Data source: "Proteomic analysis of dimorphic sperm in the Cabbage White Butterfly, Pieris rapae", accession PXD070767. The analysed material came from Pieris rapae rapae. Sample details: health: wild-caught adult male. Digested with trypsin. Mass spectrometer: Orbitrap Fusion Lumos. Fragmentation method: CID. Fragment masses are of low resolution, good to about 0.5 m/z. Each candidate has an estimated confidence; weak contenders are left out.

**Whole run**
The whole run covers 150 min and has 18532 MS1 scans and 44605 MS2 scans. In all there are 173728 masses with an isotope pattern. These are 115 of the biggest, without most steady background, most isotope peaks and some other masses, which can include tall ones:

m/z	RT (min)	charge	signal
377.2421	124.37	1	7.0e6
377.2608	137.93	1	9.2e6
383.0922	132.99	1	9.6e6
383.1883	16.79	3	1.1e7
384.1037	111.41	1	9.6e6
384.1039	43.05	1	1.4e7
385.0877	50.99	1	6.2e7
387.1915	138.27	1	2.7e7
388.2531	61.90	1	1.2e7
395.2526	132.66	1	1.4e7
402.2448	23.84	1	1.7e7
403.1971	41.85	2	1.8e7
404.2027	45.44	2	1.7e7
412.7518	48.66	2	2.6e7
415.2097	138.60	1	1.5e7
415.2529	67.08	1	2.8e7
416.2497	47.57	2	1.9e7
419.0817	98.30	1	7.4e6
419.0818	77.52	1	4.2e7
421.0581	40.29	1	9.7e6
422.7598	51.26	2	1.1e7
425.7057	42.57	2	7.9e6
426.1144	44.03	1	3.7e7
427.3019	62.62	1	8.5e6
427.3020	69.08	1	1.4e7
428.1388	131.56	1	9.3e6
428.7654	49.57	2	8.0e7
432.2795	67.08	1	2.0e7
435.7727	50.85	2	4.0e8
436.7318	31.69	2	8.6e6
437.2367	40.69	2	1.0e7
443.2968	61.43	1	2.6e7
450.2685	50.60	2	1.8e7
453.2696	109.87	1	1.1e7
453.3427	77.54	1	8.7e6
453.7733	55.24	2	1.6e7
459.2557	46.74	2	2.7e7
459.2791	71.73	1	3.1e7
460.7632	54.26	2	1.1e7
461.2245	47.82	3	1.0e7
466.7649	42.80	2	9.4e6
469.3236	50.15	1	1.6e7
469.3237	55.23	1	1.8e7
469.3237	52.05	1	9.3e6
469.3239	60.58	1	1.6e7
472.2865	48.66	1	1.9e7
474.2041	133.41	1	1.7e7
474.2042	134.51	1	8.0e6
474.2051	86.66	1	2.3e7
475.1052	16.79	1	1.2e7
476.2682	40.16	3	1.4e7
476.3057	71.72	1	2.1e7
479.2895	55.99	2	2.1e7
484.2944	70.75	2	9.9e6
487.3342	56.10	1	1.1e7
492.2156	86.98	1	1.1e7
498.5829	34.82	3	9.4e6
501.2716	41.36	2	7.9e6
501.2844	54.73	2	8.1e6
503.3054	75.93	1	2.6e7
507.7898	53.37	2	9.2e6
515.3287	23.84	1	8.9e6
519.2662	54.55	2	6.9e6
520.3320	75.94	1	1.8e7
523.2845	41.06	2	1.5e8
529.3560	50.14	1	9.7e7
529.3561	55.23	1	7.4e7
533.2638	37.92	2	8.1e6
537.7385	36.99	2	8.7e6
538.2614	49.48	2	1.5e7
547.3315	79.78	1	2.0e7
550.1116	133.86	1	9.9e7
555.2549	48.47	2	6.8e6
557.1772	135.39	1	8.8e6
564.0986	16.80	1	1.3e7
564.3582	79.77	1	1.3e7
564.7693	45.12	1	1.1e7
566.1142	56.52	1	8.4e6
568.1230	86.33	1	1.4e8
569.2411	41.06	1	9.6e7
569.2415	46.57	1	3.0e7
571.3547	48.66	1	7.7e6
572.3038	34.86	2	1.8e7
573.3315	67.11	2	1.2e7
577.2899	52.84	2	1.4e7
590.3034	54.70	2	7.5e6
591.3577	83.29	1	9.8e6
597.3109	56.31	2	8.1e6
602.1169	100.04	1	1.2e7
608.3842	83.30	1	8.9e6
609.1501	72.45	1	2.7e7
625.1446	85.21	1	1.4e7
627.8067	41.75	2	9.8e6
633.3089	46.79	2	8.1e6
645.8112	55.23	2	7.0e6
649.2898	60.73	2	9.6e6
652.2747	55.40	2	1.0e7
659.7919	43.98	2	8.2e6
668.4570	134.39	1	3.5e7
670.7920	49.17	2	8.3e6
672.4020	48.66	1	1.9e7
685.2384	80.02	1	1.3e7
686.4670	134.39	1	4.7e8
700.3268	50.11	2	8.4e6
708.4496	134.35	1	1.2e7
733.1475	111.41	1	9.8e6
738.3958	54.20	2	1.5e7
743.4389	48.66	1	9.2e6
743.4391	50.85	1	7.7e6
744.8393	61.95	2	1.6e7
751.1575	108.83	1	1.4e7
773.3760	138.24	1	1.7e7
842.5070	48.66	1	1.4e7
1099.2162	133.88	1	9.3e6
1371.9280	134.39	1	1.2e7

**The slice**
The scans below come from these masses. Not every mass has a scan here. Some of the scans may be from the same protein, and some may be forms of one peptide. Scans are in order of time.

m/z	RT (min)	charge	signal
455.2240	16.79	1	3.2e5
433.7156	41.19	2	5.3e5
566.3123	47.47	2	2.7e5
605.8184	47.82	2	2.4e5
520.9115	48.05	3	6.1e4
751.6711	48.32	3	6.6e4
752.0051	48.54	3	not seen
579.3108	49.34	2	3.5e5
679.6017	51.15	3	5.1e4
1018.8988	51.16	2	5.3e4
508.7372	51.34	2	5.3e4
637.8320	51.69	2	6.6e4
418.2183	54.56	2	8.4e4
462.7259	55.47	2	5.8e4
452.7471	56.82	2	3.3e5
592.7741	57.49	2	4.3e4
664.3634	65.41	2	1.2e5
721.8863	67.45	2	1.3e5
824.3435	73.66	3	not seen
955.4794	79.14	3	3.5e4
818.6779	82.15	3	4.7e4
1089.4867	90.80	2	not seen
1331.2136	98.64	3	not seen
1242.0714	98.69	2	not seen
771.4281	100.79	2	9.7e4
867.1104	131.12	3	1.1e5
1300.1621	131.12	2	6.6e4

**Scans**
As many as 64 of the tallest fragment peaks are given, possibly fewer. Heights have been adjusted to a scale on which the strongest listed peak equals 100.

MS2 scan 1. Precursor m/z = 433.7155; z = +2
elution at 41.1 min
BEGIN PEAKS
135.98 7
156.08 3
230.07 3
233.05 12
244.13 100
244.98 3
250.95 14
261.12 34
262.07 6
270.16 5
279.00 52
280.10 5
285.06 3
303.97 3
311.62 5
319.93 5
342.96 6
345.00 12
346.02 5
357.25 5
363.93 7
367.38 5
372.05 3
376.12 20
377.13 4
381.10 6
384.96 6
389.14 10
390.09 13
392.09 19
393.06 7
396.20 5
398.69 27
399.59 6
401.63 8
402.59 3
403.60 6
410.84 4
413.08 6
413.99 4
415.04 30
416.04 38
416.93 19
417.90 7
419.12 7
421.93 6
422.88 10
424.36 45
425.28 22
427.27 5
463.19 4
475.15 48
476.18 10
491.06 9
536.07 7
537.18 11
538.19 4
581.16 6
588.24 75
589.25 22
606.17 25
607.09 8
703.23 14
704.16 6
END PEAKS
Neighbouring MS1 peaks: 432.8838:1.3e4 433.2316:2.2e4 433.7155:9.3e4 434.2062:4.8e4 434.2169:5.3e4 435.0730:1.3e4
Annotated peaks:
  261.12 y2 +NK
  376.12 y3 +D
  475.15 y4 +V
  588.24 y5 +I
  703.23 y6 +D
  279.00 b2 +YD
  392.09 b3 +I
  491.06 b4 +V
  606.17 b5 +D
  250.95 a2
  463.19 a4
  424.36 precursor-H2O++
  377.13 y3 13C
  393.06 b3 13C
  476.18 y4 13C
  589.25 y5 13C
  607.09 b5 13C
  704.16 y6 13C
Best match: YDIVDNK - more likely than not, 80%
Source protein: Uncharacterized protein (PMACD_LOCUS12861, A0A821W3F9, Pieris macdunnoughi), if the peptide is right

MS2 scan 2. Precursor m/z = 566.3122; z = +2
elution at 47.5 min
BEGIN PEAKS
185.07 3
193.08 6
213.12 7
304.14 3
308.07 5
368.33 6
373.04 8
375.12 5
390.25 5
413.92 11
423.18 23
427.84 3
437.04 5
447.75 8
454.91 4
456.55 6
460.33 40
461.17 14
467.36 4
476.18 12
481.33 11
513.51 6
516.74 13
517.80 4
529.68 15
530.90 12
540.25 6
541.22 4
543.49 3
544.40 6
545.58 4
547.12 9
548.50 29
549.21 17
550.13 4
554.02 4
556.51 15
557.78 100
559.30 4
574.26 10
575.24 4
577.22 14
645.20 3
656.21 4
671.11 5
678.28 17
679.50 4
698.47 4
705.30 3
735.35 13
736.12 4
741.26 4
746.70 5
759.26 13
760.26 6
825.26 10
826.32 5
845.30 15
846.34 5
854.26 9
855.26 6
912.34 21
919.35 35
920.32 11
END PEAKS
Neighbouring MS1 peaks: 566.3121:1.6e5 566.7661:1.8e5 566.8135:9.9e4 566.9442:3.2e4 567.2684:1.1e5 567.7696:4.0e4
Annotated peaks:
  390.25 y4
  461.17 y5 +A
  574.26 y6 +I
  645.20 y7 +A
  759.26 y8 +N
  919.35 y9 +C[+57.0215]
  460.33 y9++
  516.74 y10++ +L
  213.12 b2 +VL
  373.04 b3 +C[+57.0215]
  741.26 y8-H2O
  540.25 b5-H2O
  825.26 b8-H2O
  185.07 a2
  575.24 y6 13C
  760.26 y8 13C
  920.32 y9 13C
Best match: VLC[+57.0215]NAIATAAK - about even, 50%; or VLC[+57.0215]NALATAAK - about even, 50%
Leucine and isoleucine cannot be told apart here.
Source protein: Uncharacterized protein (PIBRA_LOCUS3586, A0A9P0X8T5, Pieris brassicae)

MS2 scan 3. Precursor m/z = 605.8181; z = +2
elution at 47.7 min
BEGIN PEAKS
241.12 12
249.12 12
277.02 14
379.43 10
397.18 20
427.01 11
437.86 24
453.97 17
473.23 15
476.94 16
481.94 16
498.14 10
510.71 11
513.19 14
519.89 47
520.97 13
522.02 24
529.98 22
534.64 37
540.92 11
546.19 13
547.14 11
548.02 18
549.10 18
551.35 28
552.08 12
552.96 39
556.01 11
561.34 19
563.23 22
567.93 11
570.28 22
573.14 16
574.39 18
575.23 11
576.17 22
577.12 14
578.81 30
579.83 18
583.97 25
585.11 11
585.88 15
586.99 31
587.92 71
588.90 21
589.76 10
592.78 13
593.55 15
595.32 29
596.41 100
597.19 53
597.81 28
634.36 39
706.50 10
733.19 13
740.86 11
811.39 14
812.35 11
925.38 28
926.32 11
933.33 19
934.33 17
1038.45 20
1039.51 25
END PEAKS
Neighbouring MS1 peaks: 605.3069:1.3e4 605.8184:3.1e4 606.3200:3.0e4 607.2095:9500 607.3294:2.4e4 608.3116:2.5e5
Annotated peaks:
  397.18 y3 +YSK
  595.32 y5 +VV
  811.39 y7 +SE
  925.38 y8 +N
  1038.45 y9 +L
  519.89 y9++
  596.41 precursor-H2O++
  926.32 y8 13C
Best match: TALNSEVVYSK - about even, 55%
Source protein: Uncharacterized protein (PIBRA_LOCUS14285, A0A9P0TUS3, Pieris brassicae), if the peptide is right

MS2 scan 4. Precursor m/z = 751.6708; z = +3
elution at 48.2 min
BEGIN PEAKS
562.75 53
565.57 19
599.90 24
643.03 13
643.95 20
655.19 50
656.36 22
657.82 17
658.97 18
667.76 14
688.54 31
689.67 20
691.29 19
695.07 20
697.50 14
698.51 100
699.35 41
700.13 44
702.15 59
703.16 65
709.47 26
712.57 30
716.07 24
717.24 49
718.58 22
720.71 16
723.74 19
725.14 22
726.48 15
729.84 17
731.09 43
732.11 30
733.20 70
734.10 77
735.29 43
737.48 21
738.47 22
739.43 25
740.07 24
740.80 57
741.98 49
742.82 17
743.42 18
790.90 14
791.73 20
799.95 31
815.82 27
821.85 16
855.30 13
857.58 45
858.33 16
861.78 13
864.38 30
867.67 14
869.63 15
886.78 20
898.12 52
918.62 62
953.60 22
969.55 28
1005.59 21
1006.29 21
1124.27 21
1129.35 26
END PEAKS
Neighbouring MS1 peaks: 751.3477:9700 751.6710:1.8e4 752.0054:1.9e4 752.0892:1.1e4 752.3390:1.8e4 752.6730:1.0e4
Annotated peaks:
  655.19 y6
  855.30 y8 +VT
  969.55 y9 +N
  565.57 y10++ +C[+57.0215]
  562.75 b10++
  643.03 b11++ +C[+57.0215]
  700.13 b12++ +N
  799.95 b14++ +VT
  1005.59 b18++
  656.36 y6 13C
Best match: AEAHDNLC[+57.0215]NVC[+57.0215]NVTPQDAPK - highly likely, 90%
Source protein: Uncharacterized protein (PIBRA_LOCUS14285, A0A9P0TUS3, Pieris brassicae)

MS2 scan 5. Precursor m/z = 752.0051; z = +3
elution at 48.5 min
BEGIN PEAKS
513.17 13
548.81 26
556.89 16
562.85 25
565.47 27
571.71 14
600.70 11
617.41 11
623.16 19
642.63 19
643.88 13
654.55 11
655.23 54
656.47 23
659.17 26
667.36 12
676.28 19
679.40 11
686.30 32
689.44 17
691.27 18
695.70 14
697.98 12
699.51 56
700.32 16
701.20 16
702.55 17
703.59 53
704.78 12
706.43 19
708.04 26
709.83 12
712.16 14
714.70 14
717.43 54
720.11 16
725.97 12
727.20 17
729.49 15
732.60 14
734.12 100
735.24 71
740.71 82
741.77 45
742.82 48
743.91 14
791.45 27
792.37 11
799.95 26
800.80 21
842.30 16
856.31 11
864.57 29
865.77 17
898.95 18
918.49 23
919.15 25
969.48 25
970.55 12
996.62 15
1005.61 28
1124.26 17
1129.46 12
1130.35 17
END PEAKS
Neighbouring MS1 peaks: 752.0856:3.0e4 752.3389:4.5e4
Annotated peaks:
  655.23 y6
  969.48 y9 +NVT
  1129.46 y10 +C[+57.0215]
  565.47 y10++
  562.85 b10++
  699.51 b12++ +C[+57.0215]N
  1005.61 b18++
  970.55 y9 13C
Best match: AEAHDNLC[+57.0215]NVC[+57.0215]NVTPQDAPK selected as M+1 - about even, 40%
Source protein: Uncharacterized protein (PIBRA_LOCUS14285, A0A9P0TUS3, Pieris brassicae), if the peptide is right

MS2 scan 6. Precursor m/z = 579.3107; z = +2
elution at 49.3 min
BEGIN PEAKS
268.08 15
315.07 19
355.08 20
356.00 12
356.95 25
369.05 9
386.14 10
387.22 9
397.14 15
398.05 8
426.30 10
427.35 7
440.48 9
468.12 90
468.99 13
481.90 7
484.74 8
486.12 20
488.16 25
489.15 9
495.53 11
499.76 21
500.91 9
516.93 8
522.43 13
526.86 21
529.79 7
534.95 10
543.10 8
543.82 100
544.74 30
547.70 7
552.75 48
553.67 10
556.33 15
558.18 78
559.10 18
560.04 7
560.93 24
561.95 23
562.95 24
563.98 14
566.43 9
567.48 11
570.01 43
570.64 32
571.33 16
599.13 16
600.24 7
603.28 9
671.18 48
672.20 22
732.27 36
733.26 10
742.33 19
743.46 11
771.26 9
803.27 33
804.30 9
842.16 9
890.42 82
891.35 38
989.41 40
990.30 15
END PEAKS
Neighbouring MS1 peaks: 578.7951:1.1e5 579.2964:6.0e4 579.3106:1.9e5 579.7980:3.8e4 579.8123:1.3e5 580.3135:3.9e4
Annotated peaks:
  387.22 y3 +LVR
  488.16 y4 +T
  603.28 y5 +D
  732.27 y6 +E
  803.27 y7 +A
  890.42 y8 +S
  989.41 y9 +V
  543.82 y10++ +P
  268.08 b3 +APV
  355.08 b4 +S
  771.26 b8
  570.01 precursor-H2O++
  489.15 y4 13C
  733.26 y6 13C
  804.30 y7 13C
  891.35 y8 13C
  990.30 y9 13C
Best match: APVSAEDTLVR - almost certain, 99%
Source protein: Inner dynein arm light chain, axonemal (PIBRA_LOCUS1989, A0A9P0T6J4, Pieris brassicae)

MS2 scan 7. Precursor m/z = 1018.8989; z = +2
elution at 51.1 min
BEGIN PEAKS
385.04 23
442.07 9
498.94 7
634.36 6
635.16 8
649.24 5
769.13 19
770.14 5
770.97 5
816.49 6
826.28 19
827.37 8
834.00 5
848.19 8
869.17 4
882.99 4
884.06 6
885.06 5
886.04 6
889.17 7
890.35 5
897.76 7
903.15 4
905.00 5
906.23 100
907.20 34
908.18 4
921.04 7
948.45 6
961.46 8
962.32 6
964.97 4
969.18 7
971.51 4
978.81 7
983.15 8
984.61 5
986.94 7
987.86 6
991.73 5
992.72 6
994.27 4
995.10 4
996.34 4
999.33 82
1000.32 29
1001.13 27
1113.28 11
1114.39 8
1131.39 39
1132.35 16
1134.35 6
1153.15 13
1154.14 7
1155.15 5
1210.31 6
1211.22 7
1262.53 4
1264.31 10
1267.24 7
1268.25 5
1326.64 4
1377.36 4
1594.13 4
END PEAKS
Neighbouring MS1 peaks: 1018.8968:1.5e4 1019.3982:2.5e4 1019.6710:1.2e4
Annotated peaks:
  649.24 y5
  906.23 y7 +PC[+57.0215]
  1134.35 y9 +DI
  1262.53 y10 +Q
  834.00 y13++ +C[+57.0215]ED
  903.15 b7
  1131.39 b9 +DI
  1113.28 b9-H2O
  907.20 y7 13C
  1132.35 b9 13C
Best match: EIQC[+57.0215]EDQDIPC[+57.0215]C[+57.0215]GPC[+57.0215]R - highly likely, 90%
Source protein: Uncharacterized protein (PIBRA_LOCUS14285, A0A9P0TUS3, Pieris brassicae)

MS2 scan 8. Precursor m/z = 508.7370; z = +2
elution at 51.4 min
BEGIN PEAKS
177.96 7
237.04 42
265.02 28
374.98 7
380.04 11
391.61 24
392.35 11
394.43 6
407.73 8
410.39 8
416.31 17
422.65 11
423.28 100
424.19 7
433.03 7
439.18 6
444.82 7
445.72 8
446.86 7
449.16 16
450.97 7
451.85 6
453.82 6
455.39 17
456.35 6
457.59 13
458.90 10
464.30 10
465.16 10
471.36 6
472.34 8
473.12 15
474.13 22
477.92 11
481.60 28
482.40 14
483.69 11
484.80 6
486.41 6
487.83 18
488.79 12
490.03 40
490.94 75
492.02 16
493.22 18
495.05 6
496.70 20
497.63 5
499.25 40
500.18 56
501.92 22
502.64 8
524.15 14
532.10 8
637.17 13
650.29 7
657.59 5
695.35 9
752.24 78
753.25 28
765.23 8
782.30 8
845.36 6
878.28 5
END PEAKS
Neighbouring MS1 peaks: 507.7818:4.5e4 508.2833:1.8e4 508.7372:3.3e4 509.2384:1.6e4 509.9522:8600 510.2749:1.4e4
Annotated peaks:
  524.15 y4
  637.17 y5 +L
  752.24 y6 +D
  265.02 b2 +TY
  380.04 b3 +D
  493.22 b4 +L
  237.04 a2
  465.16 a4
  499.25 precursor-H2O++
Best match: TYDLDYAR - highly likely, 90%
Source protein: Peptidase S1 domain-containing protein (PMACD_LOCUS12247, A0A821VPJ1, Pieris macdunnoughi)

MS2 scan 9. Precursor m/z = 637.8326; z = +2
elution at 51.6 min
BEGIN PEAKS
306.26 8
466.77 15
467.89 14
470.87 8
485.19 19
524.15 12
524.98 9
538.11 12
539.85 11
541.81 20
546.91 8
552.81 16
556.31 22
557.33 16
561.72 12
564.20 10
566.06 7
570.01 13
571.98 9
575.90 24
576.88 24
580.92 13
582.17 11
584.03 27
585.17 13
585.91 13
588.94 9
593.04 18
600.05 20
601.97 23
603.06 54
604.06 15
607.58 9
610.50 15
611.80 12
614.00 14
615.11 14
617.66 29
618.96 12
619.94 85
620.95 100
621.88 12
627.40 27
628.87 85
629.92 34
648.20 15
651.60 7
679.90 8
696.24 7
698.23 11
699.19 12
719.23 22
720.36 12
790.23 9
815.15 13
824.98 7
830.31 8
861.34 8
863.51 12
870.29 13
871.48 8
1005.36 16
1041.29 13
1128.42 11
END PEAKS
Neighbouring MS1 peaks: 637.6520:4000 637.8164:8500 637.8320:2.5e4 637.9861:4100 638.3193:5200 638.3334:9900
Annotated peaks:
  648.20 y6
  719.23 y7 +A
  790.23 y8 +A
  861.34 y9 +A
  1005.36 y11 +SG
  552.81 y12++ +V
  485.19 b6
  556.31 b7 +A
  698.23 b9 +AA
  1128.42 b13
  538.11 b7-H2O
  628.87 precursor-H2O++
  720.36 y7 13C
Best match: GLVSGAAAADDISK - almost certain, 99%
Source protein: Inorganic pyrophosphatase (PIBRA_LOCUS12151, A0A9P0TS24, Pieris brassicae)

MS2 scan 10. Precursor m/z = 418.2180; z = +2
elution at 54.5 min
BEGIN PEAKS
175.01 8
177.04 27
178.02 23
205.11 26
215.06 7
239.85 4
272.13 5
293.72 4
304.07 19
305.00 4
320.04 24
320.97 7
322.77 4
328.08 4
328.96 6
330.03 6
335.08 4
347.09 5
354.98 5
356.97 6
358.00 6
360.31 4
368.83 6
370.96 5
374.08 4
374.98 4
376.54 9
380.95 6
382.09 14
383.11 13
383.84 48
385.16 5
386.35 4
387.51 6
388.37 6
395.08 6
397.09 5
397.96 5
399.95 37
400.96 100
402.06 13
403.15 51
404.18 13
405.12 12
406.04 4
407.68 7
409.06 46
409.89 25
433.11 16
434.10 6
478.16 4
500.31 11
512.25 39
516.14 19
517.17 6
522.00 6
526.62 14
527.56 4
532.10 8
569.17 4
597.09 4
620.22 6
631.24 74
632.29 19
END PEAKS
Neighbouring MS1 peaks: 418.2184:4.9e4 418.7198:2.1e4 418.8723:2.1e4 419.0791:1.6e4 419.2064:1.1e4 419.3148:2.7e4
Annotated peaks:
  175.01 y1 +R
  304.07 y2 +E
  403.15 y3 +V
  516.14 y4 +I
  631.24 y5 +D
  205.11 b2 +GF
  320.04 b3 +D
  433.11 b4 +I
  532.10 b5 +V
  385.16 y3-H2O
  177.04 a2
  409.06 precursor-H2O++
  404.18 y3 13C
  434.10 b4 13C
  517.17 y4 13C
  632.29 y5 13C
Best match: GFDIVER - highly likely, 95%
Source protein: Peptidase S1 domain-containing protein (PMACD_LOCUS12247, A0A821VPJ1, Pieris macdunnoughi)

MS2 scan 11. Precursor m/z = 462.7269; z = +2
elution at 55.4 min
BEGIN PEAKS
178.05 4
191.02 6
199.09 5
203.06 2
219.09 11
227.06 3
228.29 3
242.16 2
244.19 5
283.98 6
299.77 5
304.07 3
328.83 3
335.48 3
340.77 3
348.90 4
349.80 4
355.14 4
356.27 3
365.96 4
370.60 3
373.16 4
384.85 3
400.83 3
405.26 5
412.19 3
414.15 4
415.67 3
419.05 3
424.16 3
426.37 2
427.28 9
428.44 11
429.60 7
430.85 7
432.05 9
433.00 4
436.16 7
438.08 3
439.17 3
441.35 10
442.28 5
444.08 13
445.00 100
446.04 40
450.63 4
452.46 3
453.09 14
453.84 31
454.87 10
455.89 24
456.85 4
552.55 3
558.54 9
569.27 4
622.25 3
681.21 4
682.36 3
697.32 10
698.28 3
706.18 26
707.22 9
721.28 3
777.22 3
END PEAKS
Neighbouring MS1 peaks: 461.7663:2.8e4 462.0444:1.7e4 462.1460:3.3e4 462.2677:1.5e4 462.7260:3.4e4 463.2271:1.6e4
Annotated peaks:
  244.19 y2 +PK
  373.16 y3 +E
  444.08 y4 +A
  706.18 y6 +FD
  777.22 y7 +A
  219.09 b2 +FA
  365.96 b3 +F
  681.21 b6 +DAE
  227.06 y2-NH3
  355.14 y3-H2O
  427.28 y4-NH3
  191.02 a2
  453.84 precursor-H2O++
  707.22 y6 13C
Best match: FAFDAEPK - almost certain, 98%
Source protein: Inorganic pyrophosphatase (PIBRA_LOCUS12151, A0A9P0TS24, Pieris brassicae)

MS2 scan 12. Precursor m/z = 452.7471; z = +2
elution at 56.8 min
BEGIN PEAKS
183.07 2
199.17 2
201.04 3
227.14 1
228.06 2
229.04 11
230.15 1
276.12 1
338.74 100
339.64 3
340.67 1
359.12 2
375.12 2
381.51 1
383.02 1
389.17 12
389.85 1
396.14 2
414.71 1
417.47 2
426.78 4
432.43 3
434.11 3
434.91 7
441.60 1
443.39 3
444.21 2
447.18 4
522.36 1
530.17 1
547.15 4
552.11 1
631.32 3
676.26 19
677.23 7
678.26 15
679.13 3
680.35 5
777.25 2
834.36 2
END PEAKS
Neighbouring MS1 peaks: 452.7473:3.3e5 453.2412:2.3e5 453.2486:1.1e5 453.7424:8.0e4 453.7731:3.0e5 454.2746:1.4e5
Annotated peaks:
  375.12 y3 +ISR
  676.26 y6 +PGF
  338.74 y6++
  396.14 y7++ +D
  229.04 b2 +LD
  201.04 a2
  677.23 y6 13C
Best match: LDPGFISR - highly likely, 95%
Source protein: Inosine/uridine-preferring nucleoside hydrolase domain-containing protein (PIBRA_LOCUS321, A0A9P0SIX2, Pieris brassicae)

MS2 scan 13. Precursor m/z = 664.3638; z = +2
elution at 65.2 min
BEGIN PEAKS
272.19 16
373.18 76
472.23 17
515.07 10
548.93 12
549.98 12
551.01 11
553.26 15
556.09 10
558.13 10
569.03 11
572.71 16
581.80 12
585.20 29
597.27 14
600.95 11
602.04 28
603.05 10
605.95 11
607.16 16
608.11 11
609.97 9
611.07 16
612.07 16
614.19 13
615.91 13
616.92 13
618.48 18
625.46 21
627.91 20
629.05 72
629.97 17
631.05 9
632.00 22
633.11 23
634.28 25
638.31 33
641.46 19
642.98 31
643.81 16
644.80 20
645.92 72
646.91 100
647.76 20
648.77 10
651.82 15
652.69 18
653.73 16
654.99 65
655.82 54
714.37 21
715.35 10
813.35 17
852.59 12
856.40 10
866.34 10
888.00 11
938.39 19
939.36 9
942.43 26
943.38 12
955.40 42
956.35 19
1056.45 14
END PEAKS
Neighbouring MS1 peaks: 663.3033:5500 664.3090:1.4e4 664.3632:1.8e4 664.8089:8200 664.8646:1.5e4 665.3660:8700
Annotated peaks:
  272.19 y2 +PR
  373.18 y3 +T
  472.23 y4 +V
  714.37 y6 +EL
  813.35 y7 +V
  942.43 y8 +E
  515.07 b5
  614.19 b6 +V
  856.40 b8 +EL
  955.40 b9 +V
  1056.45 b10 +T
  938.39 b9-NH3
  585.20 y5 or y10++
  654.99 precursor-H2O++
  715.35 y6 13C
  939.36 b9-NH3 13C
  943.38 y8 13C
  956.35 b9 13C
Best match: TGNIEVELVTPR - almost certain, 99%
Source protein: Uncharacterized protein (PIBRA_LOCUS14285, A0A9P0TUS3, Pieris brassicae)

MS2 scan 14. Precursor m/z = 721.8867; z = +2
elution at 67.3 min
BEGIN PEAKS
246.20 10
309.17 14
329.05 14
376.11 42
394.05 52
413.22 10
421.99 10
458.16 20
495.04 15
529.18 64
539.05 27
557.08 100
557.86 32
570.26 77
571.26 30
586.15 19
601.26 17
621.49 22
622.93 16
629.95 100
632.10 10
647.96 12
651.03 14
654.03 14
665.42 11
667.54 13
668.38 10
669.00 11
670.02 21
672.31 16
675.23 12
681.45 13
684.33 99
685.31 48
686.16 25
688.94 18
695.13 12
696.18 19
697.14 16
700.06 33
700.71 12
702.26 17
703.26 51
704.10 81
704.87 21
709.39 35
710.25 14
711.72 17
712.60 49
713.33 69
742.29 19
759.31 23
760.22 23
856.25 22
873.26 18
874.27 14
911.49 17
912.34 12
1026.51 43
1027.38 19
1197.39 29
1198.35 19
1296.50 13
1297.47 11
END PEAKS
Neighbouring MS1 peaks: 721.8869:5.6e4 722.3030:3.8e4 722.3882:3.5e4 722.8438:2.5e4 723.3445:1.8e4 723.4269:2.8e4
Annotated peaks:
  246.20 y2 +VK
  570.26 y5 +PNI
  684.33 y6 +N
  911.49 y8 +NI
  1026.51 y9 +D
  629.95 y11++ +TM
  759.31 b7
  873.26 b8 +N
  1197.39 b11 +PNI
  1296.50 b12 +V
  742.29 b7-NH3
  856.25 b8-NH3
  712.60 precursor-H2O++
  571.26 y5 13C
  685.31 y6 13C
  912.34 y8 13C
  1027.38 y9 13C
  1198.35 b11 13C
  1297.47 b12 13C
Best match: AITMDNINPNIVK - almost certain, 99%
Source protein: alanine transaminase (PMACD_LOCUS13548, A0A821WRV3, Pieris macdunnoughi)

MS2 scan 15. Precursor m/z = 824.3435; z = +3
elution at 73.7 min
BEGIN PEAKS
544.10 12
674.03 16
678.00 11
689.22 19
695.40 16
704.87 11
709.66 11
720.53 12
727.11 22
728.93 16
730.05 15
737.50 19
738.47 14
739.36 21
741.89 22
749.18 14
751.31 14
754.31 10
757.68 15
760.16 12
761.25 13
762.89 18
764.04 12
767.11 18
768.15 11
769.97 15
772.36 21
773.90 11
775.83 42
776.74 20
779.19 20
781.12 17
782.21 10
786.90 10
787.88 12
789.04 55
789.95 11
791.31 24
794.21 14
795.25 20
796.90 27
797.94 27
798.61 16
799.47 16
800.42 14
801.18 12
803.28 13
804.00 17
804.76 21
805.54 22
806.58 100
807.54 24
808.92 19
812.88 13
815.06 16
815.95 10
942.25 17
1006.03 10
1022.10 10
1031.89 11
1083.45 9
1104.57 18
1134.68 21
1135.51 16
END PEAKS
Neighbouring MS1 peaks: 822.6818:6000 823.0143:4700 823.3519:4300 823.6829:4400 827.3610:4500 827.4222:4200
Annotated peaks:
  689.22 y6
  760.16 y7 +A
  789.04 y14++
  1022.10 b9
  775.83 b14++
  1006.03 b18++
Best match: NADM[+15.9949]GEEMQQDAVDC[+57.0215]ATQALEK selected as M+1 - less likely, 30%; or NADMGEEM[+15.9949]QQDAVDC[+57.0215]ATQALEK selected as M+1 - less likely, 20%
Localization is not certain.
Source protein: Dynein light chain (PMACD_LOCUS3627, A0A821PAI9, Pieris macdunnoughi), if the peptide is right

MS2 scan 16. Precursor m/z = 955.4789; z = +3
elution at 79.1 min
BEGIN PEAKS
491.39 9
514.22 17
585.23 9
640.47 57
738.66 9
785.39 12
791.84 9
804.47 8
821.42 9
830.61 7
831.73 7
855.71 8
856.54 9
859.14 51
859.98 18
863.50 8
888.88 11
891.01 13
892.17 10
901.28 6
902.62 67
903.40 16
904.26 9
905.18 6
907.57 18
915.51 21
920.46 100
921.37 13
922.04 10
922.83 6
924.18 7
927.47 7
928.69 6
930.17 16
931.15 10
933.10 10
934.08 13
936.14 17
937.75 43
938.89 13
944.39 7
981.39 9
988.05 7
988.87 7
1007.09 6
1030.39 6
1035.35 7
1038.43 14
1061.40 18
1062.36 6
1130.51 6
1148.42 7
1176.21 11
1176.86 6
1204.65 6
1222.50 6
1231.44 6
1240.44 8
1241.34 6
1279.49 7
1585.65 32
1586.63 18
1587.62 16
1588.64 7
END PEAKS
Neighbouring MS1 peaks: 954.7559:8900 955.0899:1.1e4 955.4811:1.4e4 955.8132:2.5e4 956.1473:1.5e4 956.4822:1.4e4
Annotated peaks:
  514.22 y5
  585.23 y6 +A
  785.39 y8 +SI
  981.39 y10 +PV
  491.39 y10++
  640.47 y13++ +PSN
  738.66 y15++ +PV
  830.61 y17++ +PS
  859.14 y18++ +G
  902.62 y19++ +S
  1038.43 y22++ +TGL
  1061.40 b10
  1148.42 b11 +S
  1585.65 b16
  1176.21 b24++
  1204.65 b25++ +G
  821.42 y17-H2O++
  1130.51 b11-H2O
  1062.36 b10 13C
  1586.63 b16 13C
Best match: ETTTEDLTGLSGPSPVPSNPVSIAGAPNR - highly likely, 90%
Source protein: Death-associated protein 1 (PIBRA_LOCUS4294, A0A9P0TE37, Pieris brassicae)

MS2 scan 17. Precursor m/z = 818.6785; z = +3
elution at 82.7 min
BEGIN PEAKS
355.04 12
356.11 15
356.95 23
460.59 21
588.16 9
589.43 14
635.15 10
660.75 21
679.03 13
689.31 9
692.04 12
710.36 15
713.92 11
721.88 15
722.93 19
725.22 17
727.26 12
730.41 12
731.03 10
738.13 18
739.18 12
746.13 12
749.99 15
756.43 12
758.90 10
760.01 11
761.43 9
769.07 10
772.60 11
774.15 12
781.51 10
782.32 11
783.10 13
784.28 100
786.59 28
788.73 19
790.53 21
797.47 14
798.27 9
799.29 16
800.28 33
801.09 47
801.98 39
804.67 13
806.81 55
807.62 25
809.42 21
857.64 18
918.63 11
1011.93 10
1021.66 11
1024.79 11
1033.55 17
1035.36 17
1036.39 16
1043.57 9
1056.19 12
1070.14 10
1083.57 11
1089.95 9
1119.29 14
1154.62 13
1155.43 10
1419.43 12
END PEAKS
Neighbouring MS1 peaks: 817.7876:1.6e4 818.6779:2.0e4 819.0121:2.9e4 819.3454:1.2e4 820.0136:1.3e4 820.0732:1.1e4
Annotated peaks:
  588.16 y5
  689.31 y6 +T
  1035.36 y9 +DC[+57.0215]A
  725.22 y13++
  788.73 y14++ +Q
  1011.93 y18++
  1419.43 b13
  710.36 b13++
  1033.55 b19++
  1089.95 b20++ +L
  1154.62 b21++ +E
  758.90 b14-H2O++
  660.75 b12++ or y12++
Best match: NADMGEEMQQDAVDC[+57.0215]ATQALEK - highly likely, 90%
Source protein: Dynein light chain (PMACD_LOCUS3627, A0A821PAI9, Pieris macdunnoughi)

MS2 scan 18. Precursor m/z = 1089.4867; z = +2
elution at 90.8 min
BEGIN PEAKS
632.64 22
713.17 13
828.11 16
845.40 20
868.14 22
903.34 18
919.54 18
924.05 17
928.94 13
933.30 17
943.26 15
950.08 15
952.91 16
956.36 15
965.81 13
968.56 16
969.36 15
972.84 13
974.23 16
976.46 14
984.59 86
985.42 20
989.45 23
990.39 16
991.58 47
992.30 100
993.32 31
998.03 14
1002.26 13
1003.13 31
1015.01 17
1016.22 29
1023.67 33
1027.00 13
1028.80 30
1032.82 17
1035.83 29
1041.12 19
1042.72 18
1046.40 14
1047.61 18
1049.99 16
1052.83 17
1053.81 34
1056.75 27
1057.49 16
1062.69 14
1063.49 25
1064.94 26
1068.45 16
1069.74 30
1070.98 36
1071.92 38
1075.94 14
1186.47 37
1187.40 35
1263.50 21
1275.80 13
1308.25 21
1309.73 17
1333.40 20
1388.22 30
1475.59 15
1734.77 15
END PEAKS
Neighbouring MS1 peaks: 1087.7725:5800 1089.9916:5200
Annotated peaks:
  845.40 y7
  992.30 y8 +F
  974.23 b8
  1186.47 b10 +LV
  1333.40 b11 +F
  713.17 b6-NH3
  956.36 b8-H2O
  993.32 y8 13C
  1187.40 b10 13C
Best match: [+42.0106]-AQEDDEEDLVFNVEEVQK - highly likely, 90%
Source protein: Dynein light chain Tctex-type 1 (PMACD_LOCUS6283, A0A821RIV0, Pieris macdunnoughi)

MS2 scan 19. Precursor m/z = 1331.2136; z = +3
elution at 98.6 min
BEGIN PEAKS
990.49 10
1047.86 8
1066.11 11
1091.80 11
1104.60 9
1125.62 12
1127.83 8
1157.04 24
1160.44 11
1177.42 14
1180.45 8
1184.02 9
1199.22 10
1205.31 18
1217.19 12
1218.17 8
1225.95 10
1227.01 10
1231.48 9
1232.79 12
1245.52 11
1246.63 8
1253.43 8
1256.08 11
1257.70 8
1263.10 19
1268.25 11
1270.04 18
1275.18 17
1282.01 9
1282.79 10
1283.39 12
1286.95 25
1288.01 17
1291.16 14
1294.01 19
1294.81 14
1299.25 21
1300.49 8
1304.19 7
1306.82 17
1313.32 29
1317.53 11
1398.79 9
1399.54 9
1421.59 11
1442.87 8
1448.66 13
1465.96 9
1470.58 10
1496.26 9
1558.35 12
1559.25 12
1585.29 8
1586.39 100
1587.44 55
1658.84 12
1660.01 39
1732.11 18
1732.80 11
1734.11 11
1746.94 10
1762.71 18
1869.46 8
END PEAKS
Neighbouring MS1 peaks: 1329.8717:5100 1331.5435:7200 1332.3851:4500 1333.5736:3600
Annotated peaks: none
Best match: no peptide assigned

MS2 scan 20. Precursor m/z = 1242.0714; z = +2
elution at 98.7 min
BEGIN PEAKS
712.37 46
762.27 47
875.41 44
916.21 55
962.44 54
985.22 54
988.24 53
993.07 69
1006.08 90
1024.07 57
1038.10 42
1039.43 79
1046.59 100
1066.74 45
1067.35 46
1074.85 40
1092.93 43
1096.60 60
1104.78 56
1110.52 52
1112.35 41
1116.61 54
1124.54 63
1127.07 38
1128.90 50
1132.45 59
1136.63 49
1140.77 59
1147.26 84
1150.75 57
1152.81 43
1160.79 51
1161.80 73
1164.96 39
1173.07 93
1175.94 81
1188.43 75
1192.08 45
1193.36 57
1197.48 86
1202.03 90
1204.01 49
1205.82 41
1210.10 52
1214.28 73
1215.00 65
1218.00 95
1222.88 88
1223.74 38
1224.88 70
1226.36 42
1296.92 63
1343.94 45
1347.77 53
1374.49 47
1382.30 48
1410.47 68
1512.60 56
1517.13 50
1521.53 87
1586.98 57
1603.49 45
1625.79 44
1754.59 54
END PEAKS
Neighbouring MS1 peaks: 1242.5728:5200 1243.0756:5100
Annotated peaks:
  762.27 y6
  875.41 y7 +L
  962.44 y8 +S
  1625.79 y13
  1754.59 y14 +E
  1521.53 b13
Best match: NC[+57.0215]QGGIVEEYEEISLDIC[+57.0215]LNK - highly likely, 90%
Source protein: Uncharacterized protein (PMACD_LOCUS12861, A0A821W3F9, Pieris macdunnoughi)

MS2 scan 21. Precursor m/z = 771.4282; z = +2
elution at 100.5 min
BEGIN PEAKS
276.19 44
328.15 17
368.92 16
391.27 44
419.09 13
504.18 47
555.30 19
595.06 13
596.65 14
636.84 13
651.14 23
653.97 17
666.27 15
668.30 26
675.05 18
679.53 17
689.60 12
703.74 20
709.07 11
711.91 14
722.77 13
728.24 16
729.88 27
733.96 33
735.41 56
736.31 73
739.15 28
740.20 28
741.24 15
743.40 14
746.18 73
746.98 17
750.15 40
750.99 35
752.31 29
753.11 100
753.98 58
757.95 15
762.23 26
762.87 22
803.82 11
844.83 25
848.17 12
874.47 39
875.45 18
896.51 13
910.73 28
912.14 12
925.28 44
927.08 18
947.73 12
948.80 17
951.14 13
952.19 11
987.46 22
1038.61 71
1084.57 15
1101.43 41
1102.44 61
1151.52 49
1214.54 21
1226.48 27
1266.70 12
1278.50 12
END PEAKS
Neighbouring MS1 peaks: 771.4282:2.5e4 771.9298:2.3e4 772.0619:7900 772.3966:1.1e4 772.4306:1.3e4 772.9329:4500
Annotated peaks:
  276.19 y2 +TR
  391.27 y3 +D
  504.18 y4 +L
  746.18 y6 +EI
  874.47 y7 +Q
  987.46 y8 +L
  1101.43 y9 +N
  1214.54 y10 +I
  328.15 b3 +LDV
  555.30 b5 +IN
  668.30 b6 +L
  925.28 b8 +QE
  1038.61 b9 +I
  1151.52 b10 +L
  1266.70 b11 +D
  728.24 y6-H2O
  1084.57 y9-NH3
  762.23 precursor-H2O++
  875.45 y7 13C
Best match: LDVINLQEILDTR - almost certain, 99%
Source protein: Inner dynein arm light chain, axonemal (PIBRA_LOCUS1989, A0A9P0T6J4, Pieris brassicae)

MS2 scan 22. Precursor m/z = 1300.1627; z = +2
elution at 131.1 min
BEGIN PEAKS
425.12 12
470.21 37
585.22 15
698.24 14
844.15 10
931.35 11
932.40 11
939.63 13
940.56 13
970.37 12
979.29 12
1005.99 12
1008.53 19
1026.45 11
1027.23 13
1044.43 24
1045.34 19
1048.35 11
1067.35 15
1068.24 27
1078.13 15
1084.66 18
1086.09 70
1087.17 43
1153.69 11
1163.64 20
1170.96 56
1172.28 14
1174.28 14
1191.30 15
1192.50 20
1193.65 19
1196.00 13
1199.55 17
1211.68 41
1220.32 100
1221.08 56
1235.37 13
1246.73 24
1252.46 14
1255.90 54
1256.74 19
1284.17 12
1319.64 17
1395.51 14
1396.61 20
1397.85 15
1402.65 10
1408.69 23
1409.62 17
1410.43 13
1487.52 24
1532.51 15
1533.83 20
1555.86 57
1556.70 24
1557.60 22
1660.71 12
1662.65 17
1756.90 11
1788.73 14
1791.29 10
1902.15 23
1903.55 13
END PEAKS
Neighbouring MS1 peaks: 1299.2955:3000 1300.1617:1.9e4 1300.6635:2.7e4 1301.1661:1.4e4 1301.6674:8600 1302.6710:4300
Annotated peaks:
  470.21 y5
  585.22 y6 +D
  698.24 y7 +L
  939.63 y9 +QI
  1408.69 y13
  1555.86 y14 +F
  931.35 b9
  1044.43 b10 +I
  1660.71 b15
  1788.73 b16 +Q
  1026.45 b10-H2O
  1045.34 b10 13C
  1409.62 y13 13C
  1556.70 y14 13C
Best match: INAEDSVDSIFNQVQQILDPLVAA - highly likely, 90%
Source protein: adenylate kinase (A0A220K8L6, Pieris rapae)

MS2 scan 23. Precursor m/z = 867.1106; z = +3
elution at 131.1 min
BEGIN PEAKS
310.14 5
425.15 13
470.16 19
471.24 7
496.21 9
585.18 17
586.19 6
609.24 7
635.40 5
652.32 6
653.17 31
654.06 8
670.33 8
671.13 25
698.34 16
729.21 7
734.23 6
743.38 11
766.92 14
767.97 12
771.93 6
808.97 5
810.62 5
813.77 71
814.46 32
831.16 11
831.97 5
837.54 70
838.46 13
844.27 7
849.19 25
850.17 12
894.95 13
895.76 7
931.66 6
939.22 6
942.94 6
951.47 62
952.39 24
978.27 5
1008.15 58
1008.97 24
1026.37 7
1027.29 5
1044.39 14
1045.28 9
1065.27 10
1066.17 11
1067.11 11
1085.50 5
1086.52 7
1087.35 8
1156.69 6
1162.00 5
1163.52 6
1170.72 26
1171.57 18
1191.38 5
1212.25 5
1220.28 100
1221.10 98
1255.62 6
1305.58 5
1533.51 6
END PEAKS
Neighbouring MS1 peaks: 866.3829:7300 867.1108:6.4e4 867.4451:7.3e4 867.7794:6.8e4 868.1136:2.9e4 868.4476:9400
Same neutral mass as scan 22, at another charge and at about the same time. The peaks in common include scan 22's b10, y5, y6 and y7.
Annotated peaks:
  470.16 y5
  585.18 y6 +D
  698.34 y7 +L
  729.21 b7
  844.27 b8 +D
  1044.39 b10 +SI
  1191.38 b11 +F
  1305.58 b12 +N
  653.17 b12++
  766.92 b14++ +QV
  831.16 b15++ +Q
  894.95 b16++ +Q
  951.47 b17++ +I
  1008.15 b18++ +L
  1065.27 b19++ +D
  1170.72 b21++ +PL
  1220.28 b22++ +V
  1255.62 b23++ +A
  1026.37 b10-H2O
  1163.52 a11
  471.24 y5 13C
  586.19 y6 13C
  1045.28 b10 13C
Best match: INAEDSVDSIFNQVQQILDPLVAA - highly likely, 90%
Source protein: adenylate kinase (A0A220K8L6, Pieris rapae)

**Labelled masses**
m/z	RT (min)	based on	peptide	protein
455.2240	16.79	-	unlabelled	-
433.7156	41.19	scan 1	YDIVDNK (uncertain)	Uncharacterized protein (A0A821W3F9), if the peptide is right
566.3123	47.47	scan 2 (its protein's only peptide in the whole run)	VLC[+57.0215]NAIATAAK (I or L uncertain)	Uncharacterized protein (A0A9P0X8T5) (rests on one peptide)
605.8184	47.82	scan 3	TALNSEVVYSK (uncertain)	Uncharacterized protein (A0A9P0TUS3), if the peptide is right
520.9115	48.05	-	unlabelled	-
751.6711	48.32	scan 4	AEAHDNLC[+57.0215]NVC[+57.0215]NVTPQDAPK	Uncharacterized protein (A0A9P0TUS3)
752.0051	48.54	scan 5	AEAHDNLC[+57.0215]NVC[+57.0215]NVTPQDAPK selected as M+1 (only a guess)	Uncharacterized protein (A0A9P0TUS3), if the peptide is right
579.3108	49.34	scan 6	APVSAEDTLVR	Inner dynein arm light chain, axonemal (A0A9P0T6J4)
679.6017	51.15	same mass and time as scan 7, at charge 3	EIQC[+57.0215]EDQDIPC[+57.0215]C[+57.0215]GPC[+57.0215]R	Uncharacterized protein (A0A9P0TUS3)
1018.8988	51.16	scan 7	EIQC[+57.0215]EDQDIPC[+57.0215]C[+57.0215]GPC[+57.0215]R	Uncharacterized protein (A0A9P0TUS3)
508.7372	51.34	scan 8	TYDLDYAR	Peptidase S1 domain-containing protein (A0A821VPJ1)
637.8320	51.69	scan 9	GLVSGAAAADDISK	Inorganic pyrophosphatase (A0A9P0TS24)
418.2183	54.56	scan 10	GFDIVER	Peptidase S1 domain-containing protein (A0A821VPJ1)
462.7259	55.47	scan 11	FAFDAEPK	Inorganic pyrophosphatase (A0A9P0TS24)
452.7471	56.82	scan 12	LDPGFISR	Inosine/uridine-preferring nucleoside hydrolase domain-containing protein (A0A9P0SIX2)
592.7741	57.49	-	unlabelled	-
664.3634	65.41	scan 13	TGNIEVELVTPR	Uncharacterized protein (A0A9P0TUS3)
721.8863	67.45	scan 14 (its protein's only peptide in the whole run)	AITMDNINPNIVK	alanine transaminase (A0A821WRV3) (rests on one peptide)
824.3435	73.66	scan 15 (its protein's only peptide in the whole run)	NADM[+15.9949]GEEMQQDAVDC[+57.0215]ATQALEK selected as M+1 (only a guess)	Dynein light chain (A0A821PAI9), if the peptide is right (rests on one peptide)
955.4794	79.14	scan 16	ETTTEDLTGLSGPSPVPSNPVSIAGAPNR	Death-associated protein 1 (A0A9P0TE37)
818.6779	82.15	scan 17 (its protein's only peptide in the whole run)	NADMGEEMQQDAVDC[+57.0215]ATQALEK	Dynein light chain (A0A821PAI9) (rests on one peptide)
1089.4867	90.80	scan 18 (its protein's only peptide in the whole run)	[+42.0106]-AQEDDEEDLVFNVEEVQK	Dynein light chain Tctex-type 1 (A0A821RIV0) (rests on one peptide)
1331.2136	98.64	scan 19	unlabelled	-
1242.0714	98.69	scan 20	NC[+57.0215]QGGIVEEYEEISLDIC[+57.0215]LNK	Uncharacterized protein (A0A821W3F9)
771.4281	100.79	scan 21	LDVINLQEILDTR	Inner dynein arm light chain, axonemal (A0A9P0T6J4)
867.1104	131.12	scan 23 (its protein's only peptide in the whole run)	INAEDSVDSIFNQVQQILDPLVAA	adenylate kinase (A0A220K8L6) (rests on one peptide)
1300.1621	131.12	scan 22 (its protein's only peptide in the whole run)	INAEDSVDSIFNQVQQILDPLVAA	adenylate kinase (A0A220K8L6) (rests on one peptide)

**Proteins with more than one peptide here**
- Scans 4, 7 and 13: 3 peptides of Uncharacterized protein (PIBRA_LOCUS14285, A0A9P0TUS3, Pieris brassicae). These scans cover residues 103-122, 151-162 and 176-191 of its 210 residues. Scans 3 and 5 may belong here too.
- Scans 6 and 21: 2 peptides of Inner dynein arm light chain, axonemal (PIBRA_LOCUS1989, A0A9P0T6J4, Pieris brassicae). These scans cover residues 5-15 and 82-94 of its 243 residues.
- Scans 8 and 10: 2 peptides of Peptidase S1 domain-containing protein (PMACD_LOCUS12247, A0A821VPJ1, Pieris macdunnoughi). These scans cover residues 114-121 and 376-382 of its 414 residues.
- Scans 9 and 11: 2 peptides of Inorganic pyrophosphatase (PIBRA_LOCUS12151, A0A9P0TS24, Pieris brassicae). These scans cover residues 254-261 and 279-292 of its 338 residues.